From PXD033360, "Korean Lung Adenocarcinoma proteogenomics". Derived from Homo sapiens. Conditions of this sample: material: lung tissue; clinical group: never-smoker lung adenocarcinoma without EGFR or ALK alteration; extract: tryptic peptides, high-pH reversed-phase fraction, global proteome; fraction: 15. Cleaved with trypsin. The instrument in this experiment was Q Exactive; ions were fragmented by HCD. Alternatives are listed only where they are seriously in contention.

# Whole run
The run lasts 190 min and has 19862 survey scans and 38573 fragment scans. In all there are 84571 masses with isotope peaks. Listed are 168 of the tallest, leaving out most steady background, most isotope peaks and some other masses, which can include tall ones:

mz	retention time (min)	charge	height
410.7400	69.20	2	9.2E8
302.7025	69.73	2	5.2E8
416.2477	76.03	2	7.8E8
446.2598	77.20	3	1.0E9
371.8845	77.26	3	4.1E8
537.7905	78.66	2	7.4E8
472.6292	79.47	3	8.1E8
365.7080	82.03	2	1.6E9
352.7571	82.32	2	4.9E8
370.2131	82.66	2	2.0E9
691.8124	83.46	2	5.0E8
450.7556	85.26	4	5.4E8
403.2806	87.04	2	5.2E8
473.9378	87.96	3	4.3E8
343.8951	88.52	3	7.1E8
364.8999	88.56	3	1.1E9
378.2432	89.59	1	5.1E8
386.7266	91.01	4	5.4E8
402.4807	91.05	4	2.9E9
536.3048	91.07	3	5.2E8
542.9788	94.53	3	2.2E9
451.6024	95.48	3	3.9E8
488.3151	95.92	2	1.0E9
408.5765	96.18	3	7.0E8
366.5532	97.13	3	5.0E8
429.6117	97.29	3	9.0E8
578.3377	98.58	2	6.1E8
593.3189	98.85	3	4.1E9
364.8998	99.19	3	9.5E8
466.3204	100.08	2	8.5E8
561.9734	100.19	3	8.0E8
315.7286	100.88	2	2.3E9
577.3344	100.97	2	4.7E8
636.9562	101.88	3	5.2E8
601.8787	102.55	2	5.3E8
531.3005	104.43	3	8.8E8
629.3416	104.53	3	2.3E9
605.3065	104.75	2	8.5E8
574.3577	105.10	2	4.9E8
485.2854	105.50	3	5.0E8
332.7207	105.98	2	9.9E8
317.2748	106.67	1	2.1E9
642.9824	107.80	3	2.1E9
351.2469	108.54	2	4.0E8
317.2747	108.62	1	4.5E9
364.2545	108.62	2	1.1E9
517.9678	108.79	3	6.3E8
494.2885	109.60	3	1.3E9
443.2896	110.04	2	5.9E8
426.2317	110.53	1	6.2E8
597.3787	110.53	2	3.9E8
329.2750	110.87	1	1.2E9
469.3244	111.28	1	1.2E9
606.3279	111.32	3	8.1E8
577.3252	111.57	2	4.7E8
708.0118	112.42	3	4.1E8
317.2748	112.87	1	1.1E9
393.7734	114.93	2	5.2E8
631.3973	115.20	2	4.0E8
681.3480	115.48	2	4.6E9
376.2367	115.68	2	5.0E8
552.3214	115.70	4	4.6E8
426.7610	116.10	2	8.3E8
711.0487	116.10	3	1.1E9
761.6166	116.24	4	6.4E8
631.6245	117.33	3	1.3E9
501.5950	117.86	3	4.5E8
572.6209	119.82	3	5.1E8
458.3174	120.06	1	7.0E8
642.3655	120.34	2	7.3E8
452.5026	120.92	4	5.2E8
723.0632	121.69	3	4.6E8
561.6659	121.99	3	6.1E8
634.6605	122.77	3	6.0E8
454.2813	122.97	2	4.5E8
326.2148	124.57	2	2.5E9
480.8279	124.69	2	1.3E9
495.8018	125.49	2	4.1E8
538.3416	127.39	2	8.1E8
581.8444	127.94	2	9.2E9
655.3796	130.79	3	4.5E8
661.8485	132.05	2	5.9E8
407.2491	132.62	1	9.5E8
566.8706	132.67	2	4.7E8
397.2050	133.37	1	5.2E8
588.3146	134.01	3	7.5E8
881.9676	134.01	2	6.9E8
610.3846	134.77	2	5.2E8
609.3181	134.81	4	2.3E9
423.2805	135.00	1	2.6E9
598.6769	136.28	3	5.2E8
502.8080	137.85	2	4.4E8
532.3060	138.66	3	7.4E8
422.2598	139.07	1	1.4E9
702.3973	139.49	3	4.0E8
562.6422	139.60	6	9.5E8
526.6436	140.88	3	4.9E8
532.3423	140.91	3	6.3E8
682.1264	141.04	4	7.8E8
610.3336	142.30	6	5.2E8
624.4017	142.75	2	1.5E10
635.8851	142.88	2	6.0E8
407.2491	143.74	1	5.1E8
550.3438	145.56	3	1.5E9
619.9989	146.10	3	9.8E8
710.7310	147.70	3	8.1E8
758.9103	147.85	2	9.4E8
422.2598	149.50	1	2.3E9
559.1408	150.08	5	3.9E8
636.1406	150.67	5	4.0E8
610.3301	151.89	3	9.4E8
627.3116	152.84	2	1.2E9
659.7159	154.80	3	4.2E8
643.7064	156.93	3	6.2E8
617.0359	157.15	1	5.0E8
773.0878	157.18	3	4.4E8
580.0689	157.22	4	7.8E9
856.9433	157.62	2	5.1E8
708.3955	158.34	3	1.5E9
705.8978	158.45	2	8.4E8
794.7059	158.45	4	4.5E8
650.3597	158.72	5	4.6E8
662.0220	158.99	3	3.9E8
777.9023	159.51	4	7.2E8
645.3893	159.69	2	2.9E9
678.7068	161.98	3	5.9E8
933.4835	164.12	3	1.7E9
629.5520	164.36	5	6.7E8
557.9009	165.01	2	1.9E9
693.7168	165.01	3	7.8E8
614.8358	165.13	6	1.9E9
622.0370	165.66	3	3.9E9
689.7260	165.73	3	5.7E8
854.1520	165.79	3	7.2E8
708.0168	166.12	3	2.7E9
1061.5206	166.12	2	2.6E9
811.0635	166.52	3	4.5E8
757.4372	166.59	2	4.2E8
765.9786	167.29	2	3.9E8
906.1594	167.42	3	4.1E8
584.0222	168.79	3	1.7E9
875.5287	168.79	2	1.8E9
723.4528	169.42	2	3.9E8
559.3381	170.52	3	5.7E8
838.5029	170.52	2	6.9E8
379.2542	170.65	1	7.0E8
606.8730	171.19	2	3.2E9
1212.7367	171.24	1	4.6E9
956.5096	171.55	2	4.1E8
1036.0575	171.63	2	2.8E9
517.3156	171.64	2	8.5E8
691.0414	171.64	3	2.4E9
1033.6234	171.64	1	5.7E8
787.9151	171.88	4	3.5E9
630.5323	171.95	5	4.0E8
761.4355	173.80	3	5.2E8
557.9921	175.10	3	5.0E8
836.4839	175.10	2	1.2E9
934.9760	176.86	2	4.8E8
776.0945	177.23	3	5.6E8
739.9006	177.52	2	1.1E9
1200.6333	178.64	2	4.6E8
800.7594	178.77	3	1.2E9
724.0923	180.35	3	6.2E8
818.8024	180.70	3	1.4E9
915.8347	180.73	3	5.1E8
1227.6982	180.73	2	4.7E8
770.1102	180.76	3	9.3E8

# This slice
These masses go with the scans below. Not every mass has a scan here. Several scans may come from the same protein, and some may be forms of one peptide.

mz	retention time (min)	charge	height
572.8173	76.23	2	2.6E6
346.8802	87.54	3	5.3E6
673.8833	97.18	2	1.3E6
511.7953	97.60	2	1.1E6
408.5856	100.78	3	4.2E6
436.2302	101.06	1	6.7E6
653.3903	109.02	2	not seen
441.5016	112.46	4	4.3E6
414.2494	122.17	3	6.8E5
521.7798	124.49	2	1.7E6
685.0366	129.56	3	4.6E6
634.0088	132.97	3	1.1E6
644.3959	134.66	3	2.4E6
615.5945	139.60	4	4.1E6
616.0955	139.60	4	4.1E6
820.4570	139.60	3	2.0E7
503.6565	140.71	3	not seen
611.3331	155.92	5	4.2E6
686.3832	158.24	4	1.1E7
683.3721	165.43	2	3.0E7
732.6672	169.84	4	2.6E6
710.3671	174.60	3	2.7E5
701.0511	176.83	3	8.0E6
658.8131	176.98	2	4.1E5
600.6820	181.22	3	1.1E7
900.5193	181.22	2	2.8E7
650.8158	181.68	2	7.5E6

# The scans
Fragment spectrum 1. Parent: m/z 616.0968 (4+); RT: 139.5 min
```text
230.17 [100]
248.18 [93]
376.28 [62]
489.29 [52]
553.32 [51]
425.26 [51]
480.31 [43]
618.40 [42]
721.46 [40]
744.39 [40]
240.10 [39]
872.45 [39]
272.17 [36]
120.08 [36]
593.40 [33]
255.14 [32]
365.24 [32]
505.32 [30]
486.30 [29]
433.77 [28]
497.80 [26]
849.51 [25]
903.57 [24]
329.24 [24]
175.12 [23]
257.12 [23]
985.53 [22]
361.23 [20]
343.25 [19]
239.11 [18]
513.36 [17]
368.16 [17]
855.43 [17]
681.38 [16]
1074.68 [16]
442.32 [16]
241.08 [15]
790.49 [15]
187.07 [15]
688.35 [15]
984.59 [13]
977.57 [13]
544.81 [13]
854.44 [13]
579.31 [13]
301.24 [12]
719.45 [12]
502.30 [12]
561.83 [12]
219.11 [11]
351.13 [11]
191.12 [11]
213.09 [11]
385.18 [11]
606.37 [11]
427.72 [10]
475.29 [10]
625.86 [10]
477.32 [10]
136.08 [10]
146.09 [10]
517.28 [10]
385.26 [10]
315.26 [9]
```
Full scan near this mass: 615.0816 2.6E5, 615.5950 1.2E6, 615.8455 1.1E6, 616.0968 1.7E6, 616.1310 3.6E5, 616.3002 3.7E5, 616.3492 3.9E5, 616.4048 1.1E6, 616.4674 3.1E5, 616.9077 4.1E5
Fragment ions: 175.12 y1 +R | 272.17 y2 +P | 385.26 y3 +L | 486.30 y4 +T | 744.39 y6 +EE | 872.45 y7 +Q | 985.53 y8 +L | 343.25 b1 +(+229.16)-I | 480.31 b2 +H | 593.40 b3 +L | 721.46 b4 +Q | 361.23 b4++ | 849.51 b5 +Q | 425.26 b5++ | 977.57 b6 +Q | 489.29 b6++ | 553.32 b7++ +Q | 681.38 b9++ +QQ | 255.14 y2-NH3 | 854.44 y7-H2O | 855.43 y7-NH3 | 427.72 y7-H2O++ | 544.81 b7-NH3++ | 315.26 a1 | 257.12 QQ internal | 385.18 QQQ internal | 230.17 tag ion
Call: (+229.16)-IHLQQQQQQLLQEETLPR at M+2, 99%
From: LIM domain-containing protein 1 (LIMD1, Q9UGP4)

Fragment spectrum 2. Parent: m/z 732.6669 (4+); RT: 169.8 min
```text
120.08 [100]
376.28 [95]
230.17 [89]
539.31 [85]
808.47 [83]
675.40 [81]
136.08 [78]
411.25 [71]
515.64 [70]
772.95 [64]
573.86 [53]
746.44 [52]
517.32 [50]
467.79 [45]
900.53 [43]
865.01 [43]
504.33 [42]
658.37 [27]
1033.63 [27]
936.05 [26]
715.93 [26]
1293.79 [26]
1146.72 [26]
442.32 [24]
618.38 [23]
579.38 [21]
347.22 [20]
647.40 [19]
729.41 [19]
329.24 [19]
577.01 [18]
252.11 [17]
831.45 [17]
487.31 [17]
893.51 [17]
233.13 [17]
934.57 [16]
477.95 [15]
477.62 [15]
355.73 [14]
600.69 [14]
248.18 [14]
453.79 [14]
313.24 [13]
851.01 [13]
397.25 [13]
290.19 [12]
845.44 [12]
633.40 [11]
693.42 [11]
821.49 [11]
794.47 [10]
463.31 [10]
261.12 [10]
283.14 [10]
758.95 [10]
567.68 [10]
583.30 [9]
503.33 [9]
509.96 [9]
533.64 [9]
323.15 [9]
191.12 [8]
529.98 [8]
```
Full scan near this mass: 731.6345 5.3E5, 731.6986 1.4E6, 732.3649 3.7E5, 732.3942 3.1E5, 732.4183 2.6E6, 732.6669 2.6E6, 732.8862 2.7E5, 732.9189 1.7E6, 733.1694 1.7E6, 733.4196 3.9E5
Fragment ions: 376.28 y1 +K(+229.16) | 504.33 y2 +Q | 618.38 y3 +N | 675.40 y4 +G | 746.44 y5 +A | 893.51 y6 +F | 329.24 b1 +(+229.16)-V | 442.32 b2 +L | 579.38 b3 +H | 290.19 b3++ | 693.42 b4 +N | 347.22 b4++ | 821.49 b5 +Q | 411.25 b5++ | 934.57 b6 +L | 467.79 b6++ | 1033.63 b7 +V | 517.32 b7++ | 1146.72 b8 +L | 573.86 b8++ | 1293.79 b9 +F | 647.40 b9++ | 715.93 b10++ +H | 477.62 b10+++ | 772.95 b11++ +N | 515.64 b11+++ | 808.47 b12++ +A | 539.31 b12+++ | 865.01 b13++ +I | 577.01 b13+++ | 900.53 b14++ +A | 600.69 b14+++ | 936.05 b15++ +A | 487.31 y2-NH3 | 658.37 y4-NH3 | 729.41 y5-NH3 | 252.11 HN internal | 323.15 HNA internal | 120.08 immonium F | 136.08 immonium Y | 230.17 tag ion | 477.95 b10+++ 13C
Call: (+229.16)-VLHNQLVLFHNAIAAYFAGNQK(+229.16) at M+1, 99%
From: Arfaptin-1 (ARFIP1, P53367)

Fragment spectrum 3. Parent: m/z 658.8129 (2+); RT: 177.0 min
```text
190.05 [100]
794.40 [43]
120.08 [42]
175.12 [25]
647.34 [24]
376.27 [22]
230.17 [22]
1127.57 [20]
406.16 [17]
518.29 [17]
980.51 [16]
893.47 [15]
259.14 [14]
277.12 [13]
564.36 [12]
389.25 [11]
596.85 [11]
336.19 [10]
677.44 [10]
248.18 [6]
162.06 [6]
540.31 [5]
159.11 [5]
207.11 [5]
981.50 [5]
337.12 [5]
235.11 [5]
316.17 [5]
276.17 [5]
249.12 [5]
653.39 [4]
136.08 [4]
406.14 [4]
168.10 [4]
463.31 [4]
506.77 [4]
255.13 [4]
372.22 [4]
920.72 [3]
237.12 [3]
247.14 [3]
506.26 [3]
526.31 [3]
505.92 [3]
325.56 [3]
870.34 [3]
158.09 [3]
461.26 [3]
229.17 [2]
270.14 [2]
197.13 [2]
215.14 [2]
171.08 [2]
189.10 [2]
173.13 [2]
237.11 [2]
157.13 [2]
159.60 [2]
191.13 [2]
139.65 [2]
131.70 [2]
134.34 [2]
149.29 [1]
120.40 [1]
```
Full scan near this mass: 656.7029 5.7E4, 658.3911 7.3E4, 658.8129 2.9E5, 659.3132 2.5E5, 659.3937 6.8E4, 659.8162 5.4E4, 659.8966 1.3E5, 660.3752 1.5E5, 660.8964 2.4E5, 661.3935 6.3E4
Fragment ions: 175.12 y1 +R | 276.17 y2 +T | 389.25 y3 +I | 518.29 y4 +E | 647.34 y5 +E | 794.40 y6 +F | 893.47 y7 +V | 980.51 y8 +S | 1127.57 y9 +F | 190.05 b1 +(+42.01)-M(+15.99) | 337.12 b2 +F | 158.09 y1-NH3 | 259.14 y2-NH3 | 372.22 y3-NH3 | 406.14 b3-H2O | 162.06 a1 | 197.13 IT-H2O internal | 207.11 FS-CO internal | 215.14 IT internal | 235.11 FS internal | 247.14 VF internal | 249.12 FE-CO internal | 277.12 FE internal | 406.16 FEE internal | 120.08 immonium F
Call: (+42.01)-M(+15.99)FSVFEEITR, 99%
From: Gasdermin-B (GSDMB, Q8TAX9)

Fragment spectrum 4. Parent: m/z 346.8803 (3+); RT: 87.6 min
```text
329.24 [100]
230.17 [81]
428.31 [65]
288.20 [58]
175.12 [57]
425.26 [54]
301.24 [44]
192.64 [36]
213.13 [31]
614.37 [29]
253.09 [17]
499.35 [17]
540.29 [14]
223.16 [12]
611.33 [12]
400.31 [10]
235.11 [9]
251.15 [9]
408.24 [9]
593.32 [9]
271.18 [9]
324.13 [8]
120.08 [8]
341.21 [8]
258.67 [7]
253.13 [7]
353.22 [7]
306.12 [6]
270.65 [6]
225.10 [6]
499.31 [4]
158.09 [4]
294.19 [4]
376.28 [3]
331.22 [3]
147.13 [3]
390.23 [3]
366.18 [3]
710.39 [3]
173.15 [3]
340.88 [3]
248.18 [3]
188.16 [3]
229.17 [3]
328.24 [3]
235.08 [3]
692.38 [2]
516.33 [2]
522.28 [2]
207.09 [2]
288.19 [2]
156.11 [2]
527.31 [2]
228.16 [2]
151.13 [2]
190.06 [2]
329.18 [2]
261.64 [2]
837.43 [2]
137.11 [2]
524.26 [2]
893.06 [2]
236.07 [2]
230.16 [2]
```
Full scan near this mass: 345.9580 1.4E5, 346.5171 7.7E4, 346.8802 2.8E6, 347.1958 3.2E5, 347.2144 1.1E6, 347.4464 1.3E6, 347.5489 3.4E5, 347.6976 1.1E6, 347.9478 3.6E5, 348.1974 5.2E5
Fragment ions: 175.12 y1 +R | 288.20 y2 +I | 425.26 y3 +H | 213.13 y3++ | 540.29 y4 +D | 270.65 y4++ | 611.33 y5 +A | 710.39 y6 +V | 329.24 b1 +(+229.16)-V | 428.31 b2 +V | 499.35 b3 +A | 614.37 b4 +D | 158.09 y1-NH3 | 271.18 y2-NH3 | 408.24 y3-NH3 | 522.28 y4-H2O | 261.64 y4-H2O++ | 593.32 y5-H2O | 692.38 y6-H2O | 301.24 a1 | 400.31 a2 | 340.88 prec-H2O+++ | 223.16 HI-CO internal | 225.10 DH-CO internal | 251.15 HI internal | 253.09 DH internal | 324.13 ADH internal | 366.18 DHI internal | 230.17 tag ion
Call: (+229.16)-VVADHIR, 99%
From: Alanine--tRNA ligase, mitochondrial (AARS2, Q5JTZ9)

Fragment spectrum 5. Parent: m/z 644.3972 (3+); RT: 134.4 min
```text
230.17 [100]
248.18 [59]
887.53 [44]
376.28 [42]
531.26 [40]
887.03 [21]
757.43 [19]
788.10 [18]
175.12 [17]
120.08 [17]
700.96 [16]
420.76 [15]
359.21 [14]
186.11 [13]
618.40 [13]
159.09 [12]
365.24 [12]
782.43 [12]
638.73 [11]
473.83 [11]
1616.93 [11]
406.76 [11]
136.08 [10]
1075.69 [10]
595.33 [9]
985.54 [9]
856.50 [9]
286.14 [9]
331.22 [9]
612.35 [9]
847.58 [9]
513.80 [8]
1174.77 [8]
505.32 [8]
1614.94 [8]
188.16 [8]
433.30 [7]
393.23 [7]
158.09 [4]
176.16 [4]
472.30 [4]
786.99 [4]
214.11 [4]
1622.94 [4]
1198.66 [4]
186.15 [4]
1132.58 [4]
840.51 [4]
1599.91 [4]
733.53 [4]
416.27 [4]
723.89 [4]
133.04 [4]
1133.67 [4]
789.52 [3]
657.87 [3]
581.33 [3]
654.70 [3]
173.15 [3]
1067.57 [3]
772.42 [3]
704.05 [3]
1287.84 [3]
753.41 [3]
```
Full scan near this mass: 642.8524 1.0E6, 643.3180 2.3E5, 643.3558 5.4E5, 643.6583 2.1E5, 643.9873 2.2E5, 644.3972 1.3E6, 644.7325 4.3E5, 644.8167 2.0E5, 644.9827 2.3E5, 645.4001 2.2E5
Fragment ions: 376.28 y1 +K(+229.16) | 733.53 y2 +K(+229.16) | 847.58 y3 +N | 473.83 y4++ +V | 1075.69 y5 +E | 1174.77 y6 +V | 1287.84 y7 +I | 700.96 y8++ +L | 786.99 y10++ +GD | 359.21 b1 +(+229.16)-E | 531.26 b3 +GD | 757.43 b5 +LI | 856.50 b6 +V | 985.54 b7 +E | 1198.66 b9 +VN | 331.22 a1 | 638.73 prec-NH3+++ | 286.14 GDL internal | 230.17 tag ion
Call: (+229.16)-EGDLIVEVNK(+229.16)K(+229.16), 99%
From: Membrane-associated guanylate kinase, WW and PDZ domain-containing protein 1 (MAGI1, Q96QZ7)

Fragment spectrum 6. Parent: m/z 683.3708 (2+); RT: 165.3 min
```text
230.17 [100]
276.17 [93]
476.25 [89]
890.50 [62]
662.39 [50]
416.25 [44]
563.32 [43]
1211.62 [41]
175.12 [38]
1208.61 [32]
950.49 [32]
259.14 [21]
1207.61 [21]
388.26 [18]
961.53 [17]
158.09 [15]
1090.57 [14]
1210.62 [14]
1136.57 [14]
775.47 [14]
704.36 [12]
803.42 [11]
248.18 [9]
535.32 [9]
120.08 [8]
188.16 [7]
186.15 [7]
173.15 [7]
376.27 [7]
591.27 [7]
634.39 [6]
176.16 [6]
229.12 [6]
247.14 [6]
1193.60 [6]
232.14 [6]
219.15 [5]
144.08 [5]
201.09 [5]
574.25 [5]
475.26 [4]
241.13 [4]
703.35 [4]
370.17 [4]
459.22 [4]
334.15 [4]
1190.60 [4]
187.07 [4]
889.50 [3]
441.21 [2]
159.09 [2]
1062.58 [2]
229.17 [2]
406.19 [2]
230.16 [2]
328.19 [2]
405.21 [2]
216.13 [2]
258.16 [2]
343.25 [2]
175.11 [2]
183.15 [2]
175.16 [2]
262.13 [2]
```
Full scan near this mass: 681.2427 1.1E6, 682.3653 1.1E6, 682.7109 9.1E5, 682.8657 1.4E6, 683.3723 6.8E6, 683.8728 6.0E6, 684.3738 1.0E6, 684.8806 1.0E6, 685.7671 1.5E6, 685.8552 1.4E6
Fragment ions: 175.12 y1 +R | 276.17 y2 +T | 405.21 y3 +E | 476.25 y4 +A | 591.27 y5 +D | 704.36 y6 +L | 803.42 y7 +V | 950.49 y8 +F | 416.25 b1 +(+229.16)-W | 563.32 b2 +F | 662.39 b3 +V | 775.47 b4 +L | 890.50 b5 +D | 961.53 b6 +A | 1090.57 b7 +E | 158.09 y1-NH3 | 258.16 y2-H2O | 259.14 y2-NH3 | 459.22 y4-NH3 | 574.25 y5-NH3 | 388.26 a1 | 535.32 a2 | 634.39 a3 | 1062.58 a7 | 187.07 DA internal | 201.09 AE internal | 219.15 FV-CO internal | 229.12 LD internal | 247.14 FV internal | 328.19 VLD internal | 475.26 FVLD internal | 120.08 immonium F | 159.09 immonium W | 230.17 tag ion
Call: (+229.16)-WFVLDAETR, 99%
From: Echinoderm microtubule-associated protein-like 4 (EML4, Q9HC35)

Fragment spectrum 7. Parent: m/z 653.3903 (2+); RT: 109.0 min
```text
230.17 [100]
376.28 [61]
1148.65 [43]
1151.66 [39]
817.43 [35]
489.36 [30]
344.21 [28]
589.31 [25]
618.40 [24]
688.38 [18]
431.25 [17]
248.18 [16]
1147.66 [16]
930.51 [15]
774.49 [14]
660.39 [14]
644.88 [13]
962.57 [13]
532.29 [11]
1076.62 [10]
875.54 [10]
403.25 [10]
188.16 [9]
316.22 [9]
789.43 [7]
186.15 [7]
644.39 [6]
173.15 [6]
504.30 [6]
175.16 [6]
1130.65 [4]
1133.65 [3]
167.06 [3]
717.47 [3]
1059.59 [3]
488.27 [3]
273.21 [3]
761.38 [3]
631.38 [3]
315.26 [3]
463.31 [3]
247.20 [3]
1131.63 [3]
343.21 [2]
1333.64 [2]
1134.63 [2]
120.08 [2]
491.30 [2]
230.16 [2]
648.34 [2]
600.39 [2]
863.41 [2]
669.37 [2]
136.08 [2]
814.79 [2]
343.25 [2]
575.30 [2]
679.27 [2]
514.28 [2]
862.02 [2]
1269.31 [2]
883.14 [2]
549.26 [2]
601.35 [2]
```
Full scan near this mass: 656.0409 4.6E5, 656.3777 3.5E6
Fragment ions: 376.28 y1 +K(+229.16) | 489.36 y2 +I | 618.40 y3 +E | 717.47 y4 +V | 774.49 y5 +G | 875.54 y6 +T | 962.57 y7 +S | 344.21 b1 +(+229.16)-N | 431.25 b2 +S | 532.29 b3 +T | 589.31 b4 +G | 688.38 b5 +V | 817.43 b6 +E | 930.51 b7 +I | 600.39 y3-H2O | 514.28 b3-H2O | 316.22 a1 | 403.25 a2 | 504.30 a3 | 660.39 a5 | 789.43 a6 | 644.39 prec-H2O++ | 644.88 prec-NH3++ | 230.17 tag ion
Call: (+229.16)-NSTGVEIK(+229.16), 99%
From: CCR4-NOT transcription complex subunit 11 (CNOT11, Q9UKZ1)

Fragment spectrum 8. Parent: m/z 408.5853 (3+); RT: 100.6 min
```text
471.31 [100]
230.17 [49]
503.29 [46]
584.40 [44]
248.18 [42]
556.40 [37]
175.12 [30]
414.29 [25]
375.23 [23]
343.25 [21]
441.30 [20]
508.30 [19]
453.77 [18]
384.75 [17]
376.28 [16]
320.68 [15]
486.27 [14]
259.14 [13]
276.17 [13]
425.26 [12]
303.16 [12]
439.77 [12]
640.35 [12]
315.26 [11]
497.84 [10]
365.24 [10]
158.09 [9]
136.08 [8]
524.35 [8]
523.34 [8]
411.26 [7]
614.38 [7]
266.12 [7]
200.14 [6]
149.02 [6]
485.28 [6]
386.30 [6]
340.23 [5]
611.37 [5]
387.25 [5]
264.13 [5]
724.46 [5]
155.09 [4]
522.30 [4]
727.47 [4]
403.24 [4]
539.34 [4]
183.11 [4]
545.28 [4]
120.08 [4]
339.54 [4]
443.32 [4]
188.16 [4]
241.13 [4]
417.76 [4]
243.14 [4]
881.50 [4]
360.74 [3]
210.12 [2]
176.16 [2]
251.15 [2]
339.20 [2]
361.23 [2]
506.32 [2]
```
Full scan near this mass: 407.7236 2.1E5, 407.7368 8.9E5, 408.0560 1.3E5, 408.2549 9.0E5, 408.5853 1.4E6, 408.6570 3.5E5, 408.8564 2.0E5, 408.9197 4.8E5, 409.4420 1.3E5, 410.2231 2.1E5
Fragment ions: 175.12 y1 +R | 276.17 y2 +T | 375.23 y3 +V | 503.29 y4 +Q | 640.35 y5 +H | 320.68 y5++ | 881.50 y8 +AGL | 343.25 b1 +(+229.16)-L | 414.29 b2 +A | 471.31 b3 +G | 584.40 b4 +L | 361.23 b5++ +H | 425.26 b6++ +Q | 158.09 y1-NH3 | 259.14 y2-NH3 | 485.28 y4-H2O | 486.27 y4-NH3 | 243.14 y4-H2O++ | 315.26 a1 | 386.30 a2 | 443.32 a3 | 556.40 a4 | 251.15 LH internal | 266.12 HQ internal | 230.17 tag ion
Call: (+229.16)-LAGLHQVTR, 99%
From: Ribonuclease P protein subunit p25 (RPP25, Q9BUL9)

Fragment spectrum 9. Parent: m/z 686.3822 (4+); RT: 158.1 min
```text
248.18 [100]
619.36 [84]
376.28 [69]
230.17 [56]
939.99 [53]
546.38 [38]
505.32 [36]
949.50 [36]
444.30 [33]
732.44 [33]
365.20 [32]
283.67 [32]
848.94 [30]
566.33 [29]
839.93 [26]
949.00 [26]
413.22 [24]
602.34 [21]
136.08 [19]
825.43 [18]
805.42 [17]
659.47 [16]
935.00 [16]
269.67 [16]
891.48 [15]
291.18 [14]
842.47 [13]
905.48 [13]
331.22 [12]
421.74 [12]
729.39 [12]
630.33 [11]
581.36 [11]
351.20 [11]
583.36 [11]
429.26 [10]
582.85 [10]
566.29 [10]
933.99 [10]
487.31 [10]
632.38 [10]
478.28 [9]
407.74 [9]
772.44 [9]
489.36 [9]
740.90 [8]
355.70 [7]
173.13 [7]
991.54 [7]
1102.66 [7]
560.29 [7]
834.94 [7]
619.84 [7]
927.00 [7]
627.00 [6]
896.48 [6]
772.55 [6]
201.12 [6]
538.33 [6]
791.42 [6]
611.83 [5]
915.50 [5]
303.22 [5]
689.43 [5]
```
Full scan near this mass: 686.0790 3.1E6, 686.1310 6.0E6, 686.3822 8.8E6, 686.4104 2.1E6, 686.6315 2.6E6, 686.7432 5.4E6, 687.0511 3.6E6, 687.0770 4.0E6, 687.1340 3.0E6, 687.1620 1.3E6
Fragment ions: 376.28 y1 +K(+229.16) | 505.32 y2 +E | 619.36 y3 +N | 732.44 y4 +I | 331.22 b1 +(+229.16)-T | 444.30 b2 +L | 581.36 b3 +H | 291.18 b3++ | 355.70 b4++ +E | 825.43 b5 +D | 413.22 b5++ | 619.84 b9++ | 740.90 b11++ +LE | 805.42 b12++ +E | 848.94 b13++ +S | 566.29 b13+++ | 905.48 b14++ +L | 949.00 b15++ +S | 487.31 y2-H2O | 602.34 y3-NH3 | 839.93 b13-H2O++ | 896.48 b14-H2O++ | 939.99 b15-H2O++ | 303.22 a1 | 173.13 LS-CO internal | 201.12 LS internal | 230.17 tag ion | 949.50 b15++ 13C
Call: (+229.16)-TLHEDLSGRLEESLSIINEK(+229.16) at M+1, 99%
From: Protein phosphatase 1 regulatory subunit 21 (PPP1R21, Q6ZMI0)

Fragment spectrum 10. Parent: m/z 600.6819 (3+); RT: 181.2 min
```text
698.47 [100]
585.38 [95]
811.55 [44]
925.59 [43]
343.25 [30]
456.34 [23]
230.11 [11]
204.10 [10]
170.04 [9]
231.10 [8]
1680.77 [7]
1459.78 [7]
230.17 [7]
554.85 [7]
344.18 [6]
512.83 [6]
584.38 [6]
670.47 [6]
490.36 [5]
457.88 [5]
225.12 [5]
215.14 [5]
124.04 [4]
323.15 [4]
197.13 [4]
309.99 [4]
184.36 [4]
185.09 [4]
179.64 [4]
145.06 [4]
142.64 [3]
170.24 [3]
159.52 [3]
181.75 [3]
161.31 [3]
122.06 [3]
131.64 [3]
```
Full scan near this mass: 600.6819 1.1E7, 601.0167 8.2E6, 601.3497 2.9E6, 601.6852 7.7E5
Fragment ions: 204.10 y2 +NA | 343.25 b1 +(+229.16)-I | 456.34 b2 +I | 585.38 b3 +E | 698.47 b4 +L | 811.55 b5 +L | 925.59 b6 +N | 670.47 a4 | 197.13 LT-H2O internal | 215.14 LT internal | 230.11 TQ internal | 231.10 TE internal | 344.18 TEL internal | 230.17 tag ion
Call: (+229.16)-IIELLNVTELTQNA, 99%
From: Signal transducer and activator of transcription 1-alpha/beta (STAT1, P42224)

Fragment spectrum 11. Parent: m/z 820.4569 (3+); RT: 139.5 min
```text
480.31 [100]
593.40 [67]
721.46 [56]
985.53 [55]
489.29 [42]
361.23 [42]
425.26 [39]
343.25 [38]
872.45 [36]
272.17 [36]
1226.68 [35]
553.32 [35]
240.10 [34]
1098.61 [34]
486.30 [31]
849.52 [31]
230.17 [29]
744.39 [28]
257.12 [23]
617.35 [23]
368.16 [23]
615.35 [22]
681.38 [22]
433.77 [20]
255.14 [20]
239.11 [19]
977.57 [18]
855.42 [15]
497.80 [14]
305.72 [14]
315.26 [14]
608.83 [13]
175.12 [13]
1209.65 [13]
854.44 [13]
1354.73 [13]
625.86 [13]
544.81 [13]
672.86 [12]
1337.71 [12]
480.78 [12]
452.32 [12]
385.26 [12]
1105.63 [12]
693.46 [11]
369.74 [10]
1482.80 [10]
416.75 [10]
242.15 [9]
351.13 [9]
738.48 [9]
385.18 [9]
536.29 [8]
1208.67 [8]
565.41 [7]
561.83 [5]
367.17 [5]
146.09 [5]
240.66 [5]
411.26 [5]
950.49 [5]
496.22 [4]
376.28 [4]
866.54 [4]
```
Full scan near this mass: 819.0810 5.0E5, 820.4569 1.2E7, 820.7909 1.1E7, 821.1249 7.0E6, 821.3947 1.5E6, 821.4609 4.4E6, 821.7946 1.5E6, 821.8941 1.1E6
Fragment ions: 175.12 y1 +R | 272.17 y2 +P | 385.26 y3 +L | 486.30 y4 +T | 615.35 y5 +E | 744.39 y6 +E | 872.45 y7 +Q | 985.53 y8 +L | 1098.61 y9 +L | 1226.68 y10 +Q | 1354.73 y11 +Q | 343.25 b1 +(+229.16)-I | 480.31 b2 +H | 240.66 b2++ | 593.40 b3 +L | 721.46 b4 +Q | 361.23 b4++ | 849.52 b5 +Q | 425.26 b5++ | 977.57 b6 +Q | 489.29 b6++ | 1105.63 b7 +Q | 553.32 b7++ | 617.35 b8++ +Q | 681.38 b9++ +Q | 255.14 y2-NH3 | 854.44 y7-H2O | 855.42 y7-NH3 | 1208.67 y10-H2O | 1209.65 y10-NH3 | 1337.71 y11-NH3 | 416.75 b5-NH3++ | 480.78 b6-NH3++ | 544.81 b7-NH3++ | 608.83 b8-NH3++ | 672.86 b9-NH3++ | 315.26 a1 | 452.32 a2 | 565.41 a3 | 693.46 a4 | 242.15 LQ internal | 257.12 QQ internal | 385.18 QQQ internal | 230.17 tag ion
Call: (+229.16)-IHLQQQQQQLLQEETLPR, 99%
From: LIM domain-containing protein 1 (LIMD1, Q9UGP4)

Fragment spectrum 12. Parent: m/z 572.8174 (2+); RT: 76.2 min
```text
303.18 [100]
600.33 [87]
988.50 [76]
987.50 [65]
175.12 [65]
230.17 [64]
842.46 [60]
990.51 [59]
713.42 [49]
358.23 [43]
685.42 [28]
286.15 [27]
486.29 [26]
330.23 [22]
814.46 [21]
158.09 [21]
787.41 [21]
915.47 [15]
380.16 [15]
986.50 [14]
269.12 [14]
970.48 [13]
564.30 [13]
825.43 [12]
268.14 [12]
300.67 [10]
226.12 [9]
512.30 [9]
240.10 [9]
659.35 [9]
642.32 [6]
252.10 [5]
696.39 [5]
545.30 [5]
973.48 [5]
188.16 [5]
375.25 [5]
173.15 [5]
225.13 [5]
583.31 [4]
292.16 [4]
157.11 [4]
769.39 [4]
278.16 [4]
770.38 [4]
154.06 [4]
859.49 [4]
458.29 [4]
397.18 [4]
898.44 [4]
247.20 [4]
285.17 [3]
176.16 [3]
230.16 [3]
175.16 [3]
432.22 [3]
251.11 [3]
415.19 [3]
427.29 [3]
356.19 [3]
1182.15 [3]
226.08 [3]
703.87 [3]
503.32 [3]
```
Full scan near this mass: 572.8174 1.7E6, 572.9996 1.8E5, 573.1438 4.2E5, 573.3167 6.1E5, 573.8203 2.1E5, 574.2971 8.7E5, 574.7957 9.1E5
Fragment ions: 175.12 y1 +R | 303.18 y2 +Q | 432.22 y3 +E | 545.30 y4 +L | 659.35 y5 +N | 787.41 y6 +Q | 358.23 b1 +(+229.16)-Q | 486.29 b2 +Q | 600.33 b3 +N | 713.42 b4 +L | 842.46 b5 +E | 157.11 y1-H2O | 158.09 y1-NH3 | 285.17 y2-H2O | 286.15 y2-NH3 | 415.19 y3-NH3 | 642.32 y5-NH3 | 769.39 y6-H2O | 770.38 y6-NH3 | 583.31 b3-NH3 | 696.39 b4-NH3 | 825.43 b5-NH3 | 330.23 a1 | 458.29 a2 | 685.42 a4 | 814.46 a5 | 564.30 prec-NH3++ | 356.19 QNL internal | 230.17 tag ion
Call: (+229.16)-QQNLEQR, 99%
From: MICAL-like protein 1 (MICALL1, Q8N3F8)

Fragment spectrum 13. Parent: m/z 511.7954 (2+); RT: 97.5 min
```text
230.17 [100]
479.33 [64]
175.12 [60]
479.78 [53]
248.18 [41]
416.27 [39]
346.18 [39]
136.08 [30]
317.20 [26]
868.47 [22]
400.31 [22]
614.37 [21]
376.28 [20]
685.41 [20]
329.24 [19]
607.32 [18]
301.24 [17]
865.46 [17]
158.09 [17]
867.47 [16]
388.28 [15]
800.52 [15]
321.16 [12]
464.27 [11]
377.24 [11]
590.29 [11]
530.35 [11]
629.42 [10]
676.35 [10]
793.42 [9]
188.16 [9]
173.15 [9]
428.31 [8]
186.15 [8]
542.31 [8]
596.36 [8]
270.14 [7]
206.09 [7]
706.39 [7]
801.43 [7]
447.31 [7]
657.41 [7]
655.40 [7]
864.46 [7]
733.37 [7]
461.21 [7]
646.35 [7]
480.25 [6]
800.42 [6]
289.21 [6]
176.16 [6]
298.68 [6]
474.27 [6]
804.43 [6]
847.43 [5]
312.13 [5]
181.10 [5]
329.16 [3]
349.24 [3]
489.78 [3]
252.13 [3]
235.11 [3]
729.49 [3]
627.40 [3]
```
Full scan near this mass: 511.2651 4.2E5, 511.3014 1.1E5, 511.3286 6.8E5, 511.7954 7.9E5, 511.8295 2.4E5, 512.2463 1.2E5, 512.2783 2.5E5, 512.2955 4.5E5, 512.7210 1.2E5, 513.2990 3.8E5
Fragment ions: 175.12 y1 +R | 607.32 y5 | 706.39 y6 +V | 317.20 b1 +(+229.16)-S | 416.27 b2 +V | 614.37 b4 +PT | 685.41 b5 +A | 158.09 y1-NH3 | 321.16 y2-NH3 | 590.29 y5-NH3 | 596.36 b4-H2O | 289.21 a1 | 388.28 a2 | 657.41 a5 | 252.13 PTA-H2O internal | 270.14 PTA internal | 136.08 immonium Y | 230.17 tag ion
Call: (+229.16)-SVPTAYR, 95%
From: Splicing factor, suppressor of white-apricot homolog (SFSWAP, Q12872)

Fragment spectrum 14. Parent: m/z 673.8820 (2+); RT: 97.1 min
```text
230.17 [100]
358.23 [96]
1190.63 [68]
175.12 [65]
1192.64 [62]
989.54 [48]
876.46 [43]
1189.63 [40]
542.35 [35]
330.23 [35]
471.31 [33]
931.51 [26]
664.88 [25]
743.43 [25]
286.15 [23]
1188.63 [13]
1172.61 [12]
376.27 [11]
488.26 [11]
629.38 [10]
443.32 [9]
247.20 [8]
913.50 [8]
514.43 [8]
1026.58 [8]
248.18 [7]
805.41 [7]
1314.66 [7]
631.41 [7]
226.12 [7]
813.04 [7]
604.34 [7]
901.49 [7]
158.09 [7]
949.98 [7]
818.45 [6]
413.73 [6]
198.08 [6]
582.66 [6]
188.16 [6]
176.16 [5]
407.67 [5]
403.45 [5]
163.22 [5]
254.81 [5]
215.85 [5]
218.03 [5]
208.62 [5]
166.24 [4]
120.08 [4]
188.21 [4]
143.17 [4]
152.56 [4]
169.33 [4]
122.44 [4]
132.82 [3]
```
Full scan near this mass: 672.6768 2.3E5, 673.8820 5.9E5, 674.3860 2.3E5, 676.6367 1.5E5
Fragment ions: 175.12 y1 +R | 604.34 y5 | 805.41 y7 +SN | 876.46 y8 +A | 989.54 y9 +I | 358.23 b1 +(+229.16)-Q | 471.31 b2 +I | 542.35 b3 +A | 629.38 b4 +S | 743.43 b5 +N | 931.51 b7 +TS | 158.09 y1-NH3 | 286.15 y2-NH3 | 913.50 b7-H2O | 1026.58 b8-H2O | 330.23 a1 | 443.32 a2 | 664.88 prec-H2O++ | 230.17 tag ion
Call: (+229.16)-QIASNTSLQR, 99%
From: Mitogen-activated protein kinase kinase kinase 20 (MAP3K20, Q9NYL2)

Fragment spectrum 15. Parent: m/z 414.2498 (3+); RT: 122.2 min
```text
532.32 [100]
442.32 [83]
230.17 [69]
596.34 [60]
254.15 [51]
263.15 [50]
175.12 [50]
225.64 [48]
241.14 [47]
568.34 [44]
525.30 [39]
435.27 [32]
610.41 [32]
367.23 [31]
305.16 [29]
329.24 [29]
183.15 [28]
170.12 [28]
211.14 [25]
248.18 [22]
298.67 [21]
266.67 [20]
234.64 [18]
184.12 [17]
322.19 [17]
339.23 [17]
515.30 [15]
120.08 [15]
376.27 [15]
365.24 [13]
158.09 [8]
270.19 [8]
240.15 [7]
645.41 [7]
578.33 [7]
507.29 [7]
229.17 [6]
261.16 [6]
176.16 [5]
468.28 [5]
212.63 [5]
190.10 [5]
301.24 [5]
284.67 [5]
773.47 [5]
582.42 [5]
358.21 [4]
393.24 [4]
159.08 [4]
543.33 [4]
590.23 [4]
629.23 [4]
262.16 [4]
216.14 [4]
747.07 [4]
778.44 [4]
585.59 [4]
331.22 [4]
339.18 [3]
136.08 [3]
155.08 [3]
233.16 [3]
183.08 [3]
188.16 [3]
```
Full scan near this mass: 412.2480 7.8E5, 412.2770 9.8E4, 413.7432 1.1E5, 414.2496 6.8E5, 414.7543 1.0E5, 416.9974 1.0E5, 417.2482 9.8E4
Fragment ions: 175.12 y1 +R | 322.19 y2 +F | 435.27 y3 +L | 532.32 y4 +P | 266.67 y4++ | 645.41 y5 +L | 773.47 y7 +GA | 367.23 b1 +(+229.16)-H | 184.12 b1++ | 468.28 b2 +T | 234.64 b2++ | 525.30 b3 +G | 263.15 b3++ | 596.34 b4 +A | 298.67 b4++ | 158.09 y1-NH3 | 305.16 y2-NH3 | 515.30 y4-NH3 | 225.64 b2-H2O++ | 507.29 b3-H2O | 254.15 b3-H2O++ | 578.33 b4-H2O | 339.23 a1 | 568.34 a4 | 159.08 TG internal | 183.15 LP-CO internal | 211.14 LP internal | 233.16 LF-CO internal | 261.16 LF internal | 358.21 PLF internal | 120.08 immonium F | 230.17 tag ion
Call: (+229.16)-HTGALPLFR, 99%
From: Signal-induced proliferation-associated 1-like protein 3 (SIPA1L3, O60292)

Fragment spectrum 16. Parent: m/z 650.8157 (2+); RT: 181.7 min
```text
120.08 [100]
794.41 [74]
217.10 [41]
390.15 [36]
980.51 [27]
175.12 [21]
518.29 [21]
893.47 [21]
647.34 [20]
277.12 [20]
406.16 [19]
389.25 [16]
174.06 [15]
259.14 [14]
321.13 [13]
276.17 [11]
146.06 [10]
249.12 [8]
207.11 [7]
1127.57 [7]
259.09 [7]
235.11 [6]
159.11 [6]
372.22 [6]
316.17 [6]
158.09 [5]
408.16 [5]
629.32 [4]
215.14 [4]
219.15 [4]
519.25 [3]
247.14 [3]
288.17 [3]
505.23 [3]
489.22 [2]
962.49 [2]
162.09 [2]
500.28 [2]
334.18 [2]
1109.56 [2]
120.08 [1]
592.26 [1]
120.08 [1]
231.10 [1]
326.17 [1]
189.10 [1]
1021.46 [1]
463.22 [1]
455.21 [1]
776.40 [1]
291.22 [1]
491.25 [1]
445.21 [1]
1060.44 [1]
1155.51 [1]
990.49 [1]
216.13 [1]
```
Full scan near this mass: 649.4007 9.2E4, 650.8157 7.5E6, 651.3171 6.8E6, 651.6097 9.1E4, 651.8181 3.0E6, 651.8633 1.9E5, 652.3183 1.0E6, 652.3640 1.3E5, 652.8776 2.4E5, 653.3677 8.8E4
Against scan 3, this peptide measures about 15.99 Da lighter. The peaks in common include scan 3's y2, y3, y4, y5, y6, y7, y8 and y9. Shifted by that mass: that scan's b1 to 174.06, b2 to 321.13.
Fragment ions: 175.12 y1 +R | 276.17 y2 +T | 389.25 y3 +I | 518.29 y4 +E | 647.34 y5 +E | 794.41 y6 +F | 893.47 y7 +V | 980.51 y8 +S | 1127.57 y9 +F | 174.06 b1 +(+42.01)-M | 321.13 b2 +F | 408.16 b3 +S | 158.09 y1-NH3 | 259.14 y2-NH3 | 372.22 y3-NH3 | 500.28 y4-H2O | 629.32 y5-H2O | 776.40 y6-H2O | 962.49 y8-H2O | 1109.56 y9-H2O | 390.15 b3-H2O | 489.22 b4-H2O | 146.06 a1 | 207.11 FS-CO internal | 215.14 IT internal | 217.10 FS-H2O internal | 219.15 VF-CO internal | 231.10 EE-CO internal | 235.11 FS internal | 247.14 VF internal | 249.12 FE-CO internal | 259.09 EE internal | 277.12 FE internal | 316.17 FSV-H2O internal | 334.18 FSV internal | 406.16 FEE internal | 463.22 SVFE internal | 505.23 VFEE internal | 519.25 FEEI internal | 120.08 immonium F
Call: (+42.01)-MFSVFEEITR, 99%
From: Gasdermin-B (GSDMB, Q8TAX9)

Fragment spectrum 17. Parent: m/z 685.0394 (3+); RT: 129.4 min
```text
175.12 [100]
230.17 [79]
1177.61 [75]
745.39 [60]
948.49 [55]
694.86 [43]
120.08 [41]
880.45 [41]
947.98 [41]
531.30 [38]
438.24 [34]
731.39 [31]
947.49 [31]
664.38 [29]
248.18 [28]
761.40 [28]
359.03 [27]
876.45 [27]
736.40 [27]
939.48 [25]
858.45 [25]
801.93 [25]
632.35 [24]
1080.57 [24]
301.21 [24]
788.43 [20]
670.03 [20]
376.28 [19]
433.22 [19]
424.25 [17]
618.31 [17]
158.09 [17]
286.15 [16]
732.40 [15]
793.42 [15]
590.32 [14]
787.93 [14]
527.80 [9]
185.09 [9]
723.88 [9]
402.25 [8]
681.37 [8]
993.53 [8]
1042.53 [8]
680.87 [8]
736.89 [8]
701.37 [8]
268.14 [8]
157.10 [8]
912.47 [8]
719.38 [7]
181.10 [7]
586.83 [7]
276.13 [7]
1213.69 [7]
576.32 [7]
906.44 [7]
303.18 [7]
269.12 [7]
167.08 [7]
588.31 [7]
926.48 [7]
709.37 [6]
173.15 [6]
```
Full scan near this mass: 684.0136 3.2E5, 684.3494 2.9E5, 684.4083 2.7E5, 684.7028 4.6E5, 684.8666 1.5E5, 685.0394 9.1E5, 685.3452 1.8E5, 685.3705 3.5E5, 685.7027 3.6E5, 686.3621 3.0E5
Fragment ions: 175.12 y1 +R | 303.18 y2 +Q | 664.38 y5 +TLF | 793.42 y6 +E | 880.45 y7 +S | 993.53 y8 +L | 1080.57 y9 +S | 1177.61 y10 +P | 761.40 y13++ +TSR | 876.45 y15++ +TE | 301.21 b1 +(+229.16)-A | 402.25 b2 +T | 531.30 b3 +E | 632.35 b4 +T | 719.38 b5 +S | 438.24 b6++ +R | 586.83 b9++ +PSL | 694.86 b11++ +SE | 745.39 b12++ +T | 801.93 b13++ +L | 158.09 y1-NH3 | 286.15 y2-NH3 | 433.22 y3-NH3 | 701.37 b5-H2O | 858.45 b6-NH3 | 1042.53 b8-NH3 | 157.10 PS-CO internal | 167.08 PS-H2O internal | 185.09 PS internal | 276.13 FQ internal | 120.08 immonium F | 230.17 tag ion
Call: (+229.16)-ATETSRPSLSETLFQR at M+1, 99%
From: Phosphatidylinositol 3,4,5-trisphosphate 5-phosphatase 1 (INPP5D, Q92835)

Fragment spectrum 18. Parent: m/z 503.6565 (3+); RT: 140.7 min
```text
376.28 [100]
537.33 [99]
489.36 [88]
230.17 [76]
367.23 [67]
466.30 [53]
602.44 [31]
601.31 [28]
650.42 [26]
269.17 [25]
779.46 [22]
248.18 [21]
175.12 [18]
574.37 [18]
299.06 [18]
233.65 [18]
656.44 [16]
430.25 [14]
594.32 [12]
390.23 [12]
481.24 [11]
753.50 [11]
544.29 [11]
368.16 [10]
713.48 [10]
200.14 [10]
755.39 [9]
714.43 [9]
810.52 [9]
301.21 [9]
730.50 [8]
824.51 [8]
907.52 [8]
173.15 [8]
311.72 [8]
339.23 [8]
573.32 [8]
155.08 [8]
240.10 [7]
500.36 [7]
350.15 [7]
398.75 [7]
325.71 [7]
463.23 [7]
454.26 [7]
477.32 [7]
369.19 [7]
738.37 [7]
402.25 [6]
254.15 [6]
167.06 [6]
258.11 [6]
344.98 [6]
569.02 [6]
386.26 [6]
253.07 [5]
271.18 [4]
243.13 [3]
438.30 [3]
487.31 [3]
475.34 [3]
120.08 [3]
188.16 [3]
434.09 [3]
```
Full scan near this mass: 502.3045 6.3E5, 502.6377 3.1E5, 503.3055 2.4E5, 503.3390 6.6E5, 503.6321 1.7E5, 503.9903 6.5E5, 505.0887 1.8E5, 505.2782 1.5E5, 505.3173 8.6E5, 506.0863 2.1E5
Fragment ions: 376.28 y1 +K(+229.16) | 489.36 y2 +L | 602.44 y3 +L | 730.50 y4 +Q | 367.23 b1 +(+229.16)-H | 466.30 b2 +V | 233.65 b2++ | 537.33 b3 +A | 269.17 b3++ | 650.42 b4 +I | 325.71 b4++ | 779.46 b5 +E | 390.23 b5++ | 907.52 b6 +Q | 454.26 b6++ | 713.48 y4-NH3 | 339.23 a1 | 438.30 a2 | 240.10 EQ-H2O internal | 243.13 IE internal | 258.11 EQ internal | 230.17 tag ion
Call: (+229.16)-HVAIEQLLK(+229.16), 99%
From: Protein EURL homolog (EURL, Q9NYK6)

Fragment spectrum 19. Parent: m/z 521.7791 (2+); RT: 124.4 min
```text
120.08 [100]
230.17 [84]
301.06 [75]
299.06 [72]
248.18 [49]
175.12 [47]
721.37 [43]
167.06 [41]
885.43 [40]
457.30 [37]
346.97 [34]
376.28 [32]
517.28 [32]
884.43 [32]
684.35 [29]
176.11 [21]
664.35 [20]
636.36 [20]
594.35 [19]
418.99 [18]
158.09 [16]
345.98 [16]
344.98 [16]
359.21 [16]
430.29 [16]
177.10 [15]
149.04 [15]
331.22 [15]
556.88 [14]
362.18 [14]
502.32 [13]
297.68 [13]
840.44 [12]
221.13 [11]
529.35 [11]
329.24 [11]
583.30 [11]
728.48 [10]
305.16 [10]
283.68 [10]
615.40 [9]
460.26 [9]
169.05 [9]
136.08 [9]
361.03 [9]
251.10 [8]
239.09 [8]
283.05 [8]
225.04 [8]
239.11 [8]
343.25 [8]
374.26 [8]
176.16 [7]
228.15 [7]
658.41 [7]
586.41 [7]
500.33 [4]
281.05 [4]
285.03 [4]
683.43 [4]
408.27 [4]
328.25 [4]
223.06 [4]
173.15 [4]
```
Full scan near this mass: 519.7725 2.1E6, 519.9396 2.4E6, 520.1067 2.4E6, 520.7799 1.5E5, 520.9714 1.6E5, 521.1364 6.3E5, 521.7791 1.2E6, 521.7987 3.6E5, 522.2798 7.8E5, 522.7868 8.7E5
Fragment ions: 175.12 y1 +R | 583.30 y5 | 684.35 y6 +T | 359.21 b1 +(+229.16)-E | 460.26 b2 +T | 517.28 b3 +G | 664.35 b4 +F | 721.37 b5 +G | 158.09 y1-NH3 | 305.16 y2-NH3 | 362.18 y3-NH3 | 331.22 a1 | 636.36 a4 | 120.08 immonium F | 230.17 tag ion
Call: (+229.16)-ETGFGFR, 99%
From: Membrane-associated guanylate kinase, WW and PDZ domain-containing protein 1 (MAGI1, Q96QZ7)

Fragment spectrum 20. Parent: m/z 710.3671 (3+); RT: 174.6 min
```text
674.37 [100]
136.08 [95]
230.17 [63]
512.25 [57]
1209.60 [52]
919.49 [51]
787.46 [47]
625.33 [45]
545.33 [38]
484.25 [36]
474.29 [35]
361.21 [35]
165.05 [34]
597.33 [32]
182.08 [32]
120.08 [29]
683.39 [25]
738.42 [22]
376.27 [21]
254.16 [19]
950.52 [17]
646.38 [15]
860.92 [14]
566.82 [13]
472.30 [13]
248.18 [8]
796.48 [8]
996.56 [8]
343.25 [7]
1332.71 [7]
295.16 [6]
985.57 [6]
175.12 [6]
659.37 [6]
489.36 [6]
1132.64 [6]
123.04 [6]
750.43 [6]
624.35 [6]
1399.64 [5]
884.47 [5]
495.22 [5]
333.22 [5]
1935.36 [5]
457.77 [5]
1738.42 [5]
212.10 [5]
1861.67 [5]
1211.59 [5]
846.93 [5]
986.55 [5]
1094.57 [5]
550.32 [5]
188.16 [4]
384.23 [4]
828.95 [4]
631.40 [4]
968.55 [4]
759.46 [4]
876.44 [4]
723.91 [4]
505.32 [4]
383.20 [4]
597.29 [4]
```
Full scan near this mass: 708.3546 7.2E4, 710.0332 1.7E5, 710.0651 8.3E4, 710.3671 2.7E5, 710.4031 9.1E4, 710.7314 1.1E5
Fragment ions: 182.08 y1 +Y | 295.16 y2 +L | 919.49 y7 | 361.21 b1 +(+229.16)-M | 474.29 b2 +L | 545.33 b3 +A | 674.37 b4 +E | 787.46 b5 +L | 950.52 b6 +Y | 1094.57 b8 +GS | 1209.60 b9 +D | 860.92 b13++ | 333.22 a1 | 646.38 a4 | 759.46 a5 | 254.16 PR internal | 383.20 PRE internal | 512.25 PREE internal | 625.33 PREEL internal | 738.42 PREELL internal | 136.08 immonium Y | 230.17 tag ion
Call: (+229.16)-MLAELYGSDPREELLY at M+1, 99%
From: Cadherin-5 (CDH5, P33151)

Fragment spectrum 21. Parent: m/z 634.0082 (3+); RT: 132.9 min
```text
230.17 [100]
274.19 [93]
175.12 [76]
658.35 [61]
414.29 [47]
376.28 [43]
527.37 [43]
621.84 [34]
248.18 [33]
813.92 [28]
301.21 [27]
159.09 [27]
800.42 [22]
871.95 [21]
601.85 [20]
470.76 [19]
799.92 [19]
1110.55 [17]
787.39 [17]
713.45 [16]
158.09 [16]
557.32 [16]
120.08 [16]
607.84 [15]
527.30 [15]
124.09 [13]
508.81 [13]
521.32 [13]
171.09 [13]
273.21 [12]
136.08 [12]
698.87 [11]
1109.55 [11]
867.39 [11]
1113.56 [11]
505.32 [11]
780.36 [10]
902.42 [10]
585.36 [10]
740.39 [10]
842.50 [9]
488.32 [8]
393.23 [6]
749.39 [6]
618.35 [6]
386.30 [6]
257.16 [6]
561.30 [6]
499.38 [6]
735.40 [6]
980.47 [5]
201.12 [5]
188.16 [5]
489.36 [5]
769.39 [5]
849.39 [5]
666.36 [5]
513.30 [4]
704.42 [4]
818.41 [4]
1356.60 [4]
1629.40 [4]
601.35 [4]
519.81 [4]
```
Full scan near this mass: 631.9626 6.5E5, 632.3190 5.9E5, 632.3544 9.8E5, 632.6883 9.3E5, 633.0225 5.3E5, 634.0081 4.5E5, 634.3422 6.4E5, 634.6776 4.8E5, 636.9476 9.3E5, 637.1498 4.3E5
Fragment ions: 175.12 y1 +R | 274.19 y2 +V | 561.30 y5 +GTE | 658.35 y6 +P | 787.39 y7 +E | 902.42 y8 +D | 301.21 b1 +(+229.16)-A | 414.29 b2 +L | 527.37 b3 +I | 713.45 b4 +W | 842.50 b5 +E | 557.32 b7++ +RD | 621.84 b8++ +E | 698.87 b10++ +PG | 749.39 b11++ +T | 813.92 b12++ +E | 158.09 y1-NH3 | 257.16 y2-NH3 | 769.39 y7-H2O | 1356.60 y11-NH3 | 740.39 b11-H2O++ | 273.21 a1 | 386.30 a2 | 499.38 a3 | 159.09 immonium W | 230.17 tag ion
Call: (+229.16)-ALIWERDEPGTEVR, 99%
From: Acetyl-coenzyme A synthetase 2-like, mitochondrial (ACSS1, Q9NUB1)

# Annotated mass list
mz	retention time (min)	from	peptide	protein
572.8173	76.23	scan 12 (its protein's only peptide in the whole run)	(+229.16)-QQNLEQR	MICALL1 (rests on one peptide)
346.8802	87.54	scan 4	(+229.16)-VVADHIR	AARS2
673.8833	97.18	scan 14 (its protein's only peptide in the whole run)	(+229.16)-QIASNTSLQR	MAP3K20 (rests on one peptide)
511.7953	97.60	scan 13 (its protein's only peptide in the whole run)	(+229.16)-SVPTAYR	SFSWAP (rests on one peptide)
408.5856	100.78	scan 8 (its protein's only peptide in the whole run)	(+229.16)-LAGLHQVTR	RPP25 (rests on one peptide)
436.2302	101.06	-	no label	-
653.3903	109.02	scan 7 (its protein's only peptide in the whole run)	(+229.16)-NSTGVEIK(+229.16)	CNOT11 (rests on one peptide)
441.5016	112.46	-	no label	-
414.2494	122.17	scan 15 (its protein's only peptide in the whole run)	(+229.16)-HTGALPLFR	SIPA1L3 (rests on one peptide)
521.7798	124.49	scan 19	(+229.16)-ETGFGFR	MAGI1
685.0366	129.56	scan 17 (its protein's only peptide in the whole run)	(+229.16)-ATETSRPSLSETLFQR at M+1	INPP5D (rests on one peptide)
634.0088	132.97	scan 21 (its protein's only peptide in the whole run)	(+229.16)-ALIWERDEPGTEVR	ACSS1 (rests on one peptide)
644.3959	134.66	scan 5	(+229.16)-EGDLIVEVNK(+229.16)K(+229.16)	MAGI1
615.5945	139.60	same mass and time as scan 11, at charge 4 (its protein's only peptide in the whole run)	(+229.16)-IHLQQQQQQLLQEETLPR	LIMD1 (rests on one peptide)
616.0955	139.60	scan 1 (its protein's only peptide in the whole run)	(+229.16)-IHLQQQQQQLLQEETLPR at M+2	LIMD1 (rests on one peptide)
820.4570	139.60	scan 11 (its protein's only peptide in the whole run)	(+229.16)-IHLQQQQQQLLQEETLPR	LIMD1 (rests on one peptide)
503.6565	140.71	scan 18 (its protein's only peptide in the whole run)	(+229.16)-HVAIEQLLK(+229.16)	EURL (rests on one peptide)
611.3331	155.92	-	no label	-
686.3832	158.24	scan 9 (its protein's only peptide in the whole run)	(+229.16)-TLHEDLSGRLEESLSIINEK(+229.16) at M+1	PPP1R21 (rests on one peptide)
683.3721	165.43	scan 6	(+229.16)-WFVLDAETR	EML4
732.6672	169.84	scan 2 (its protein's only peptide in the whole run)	(+229.16)-VLHNQLVLFHNAIAAYFAGNQK(+229.16) at M+1	ARFIP1 (rests on one peptide)
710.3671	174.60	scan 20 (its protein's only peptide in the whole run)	(+229.16)-MLAELYGSDPREELLY at M+1	CDH5 (rests on one peptide)
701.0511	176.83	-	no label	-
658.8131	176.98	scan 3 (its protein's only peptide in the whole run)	(+42.01)-M(+15.99)FSVFEEITR	GSDMB (rests on one peptide)
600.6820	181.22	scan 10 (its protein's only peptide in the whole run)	(+229.16)-IIELLNVTELTQNA	STAT1 (rests on one peptide)
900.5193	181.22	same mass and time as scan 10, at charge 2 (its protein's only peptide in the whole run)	(+229.16)-IIELLNVTELTQNA	STAT1 (rests on one peptide)
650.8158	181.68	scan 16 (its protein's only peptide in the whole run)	(+42.01)-MFSVFEEITR	GSDMB (rests on one peptide)

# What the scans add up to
- Scans 5 and 19: 2 peptides of Membrane-associated guanylate kinase, WW and PDZ domain-containing protein 1 (MAGI1, Q96QZ7). These scans cover residues 682-692 and 848-854 of its 1491 residues.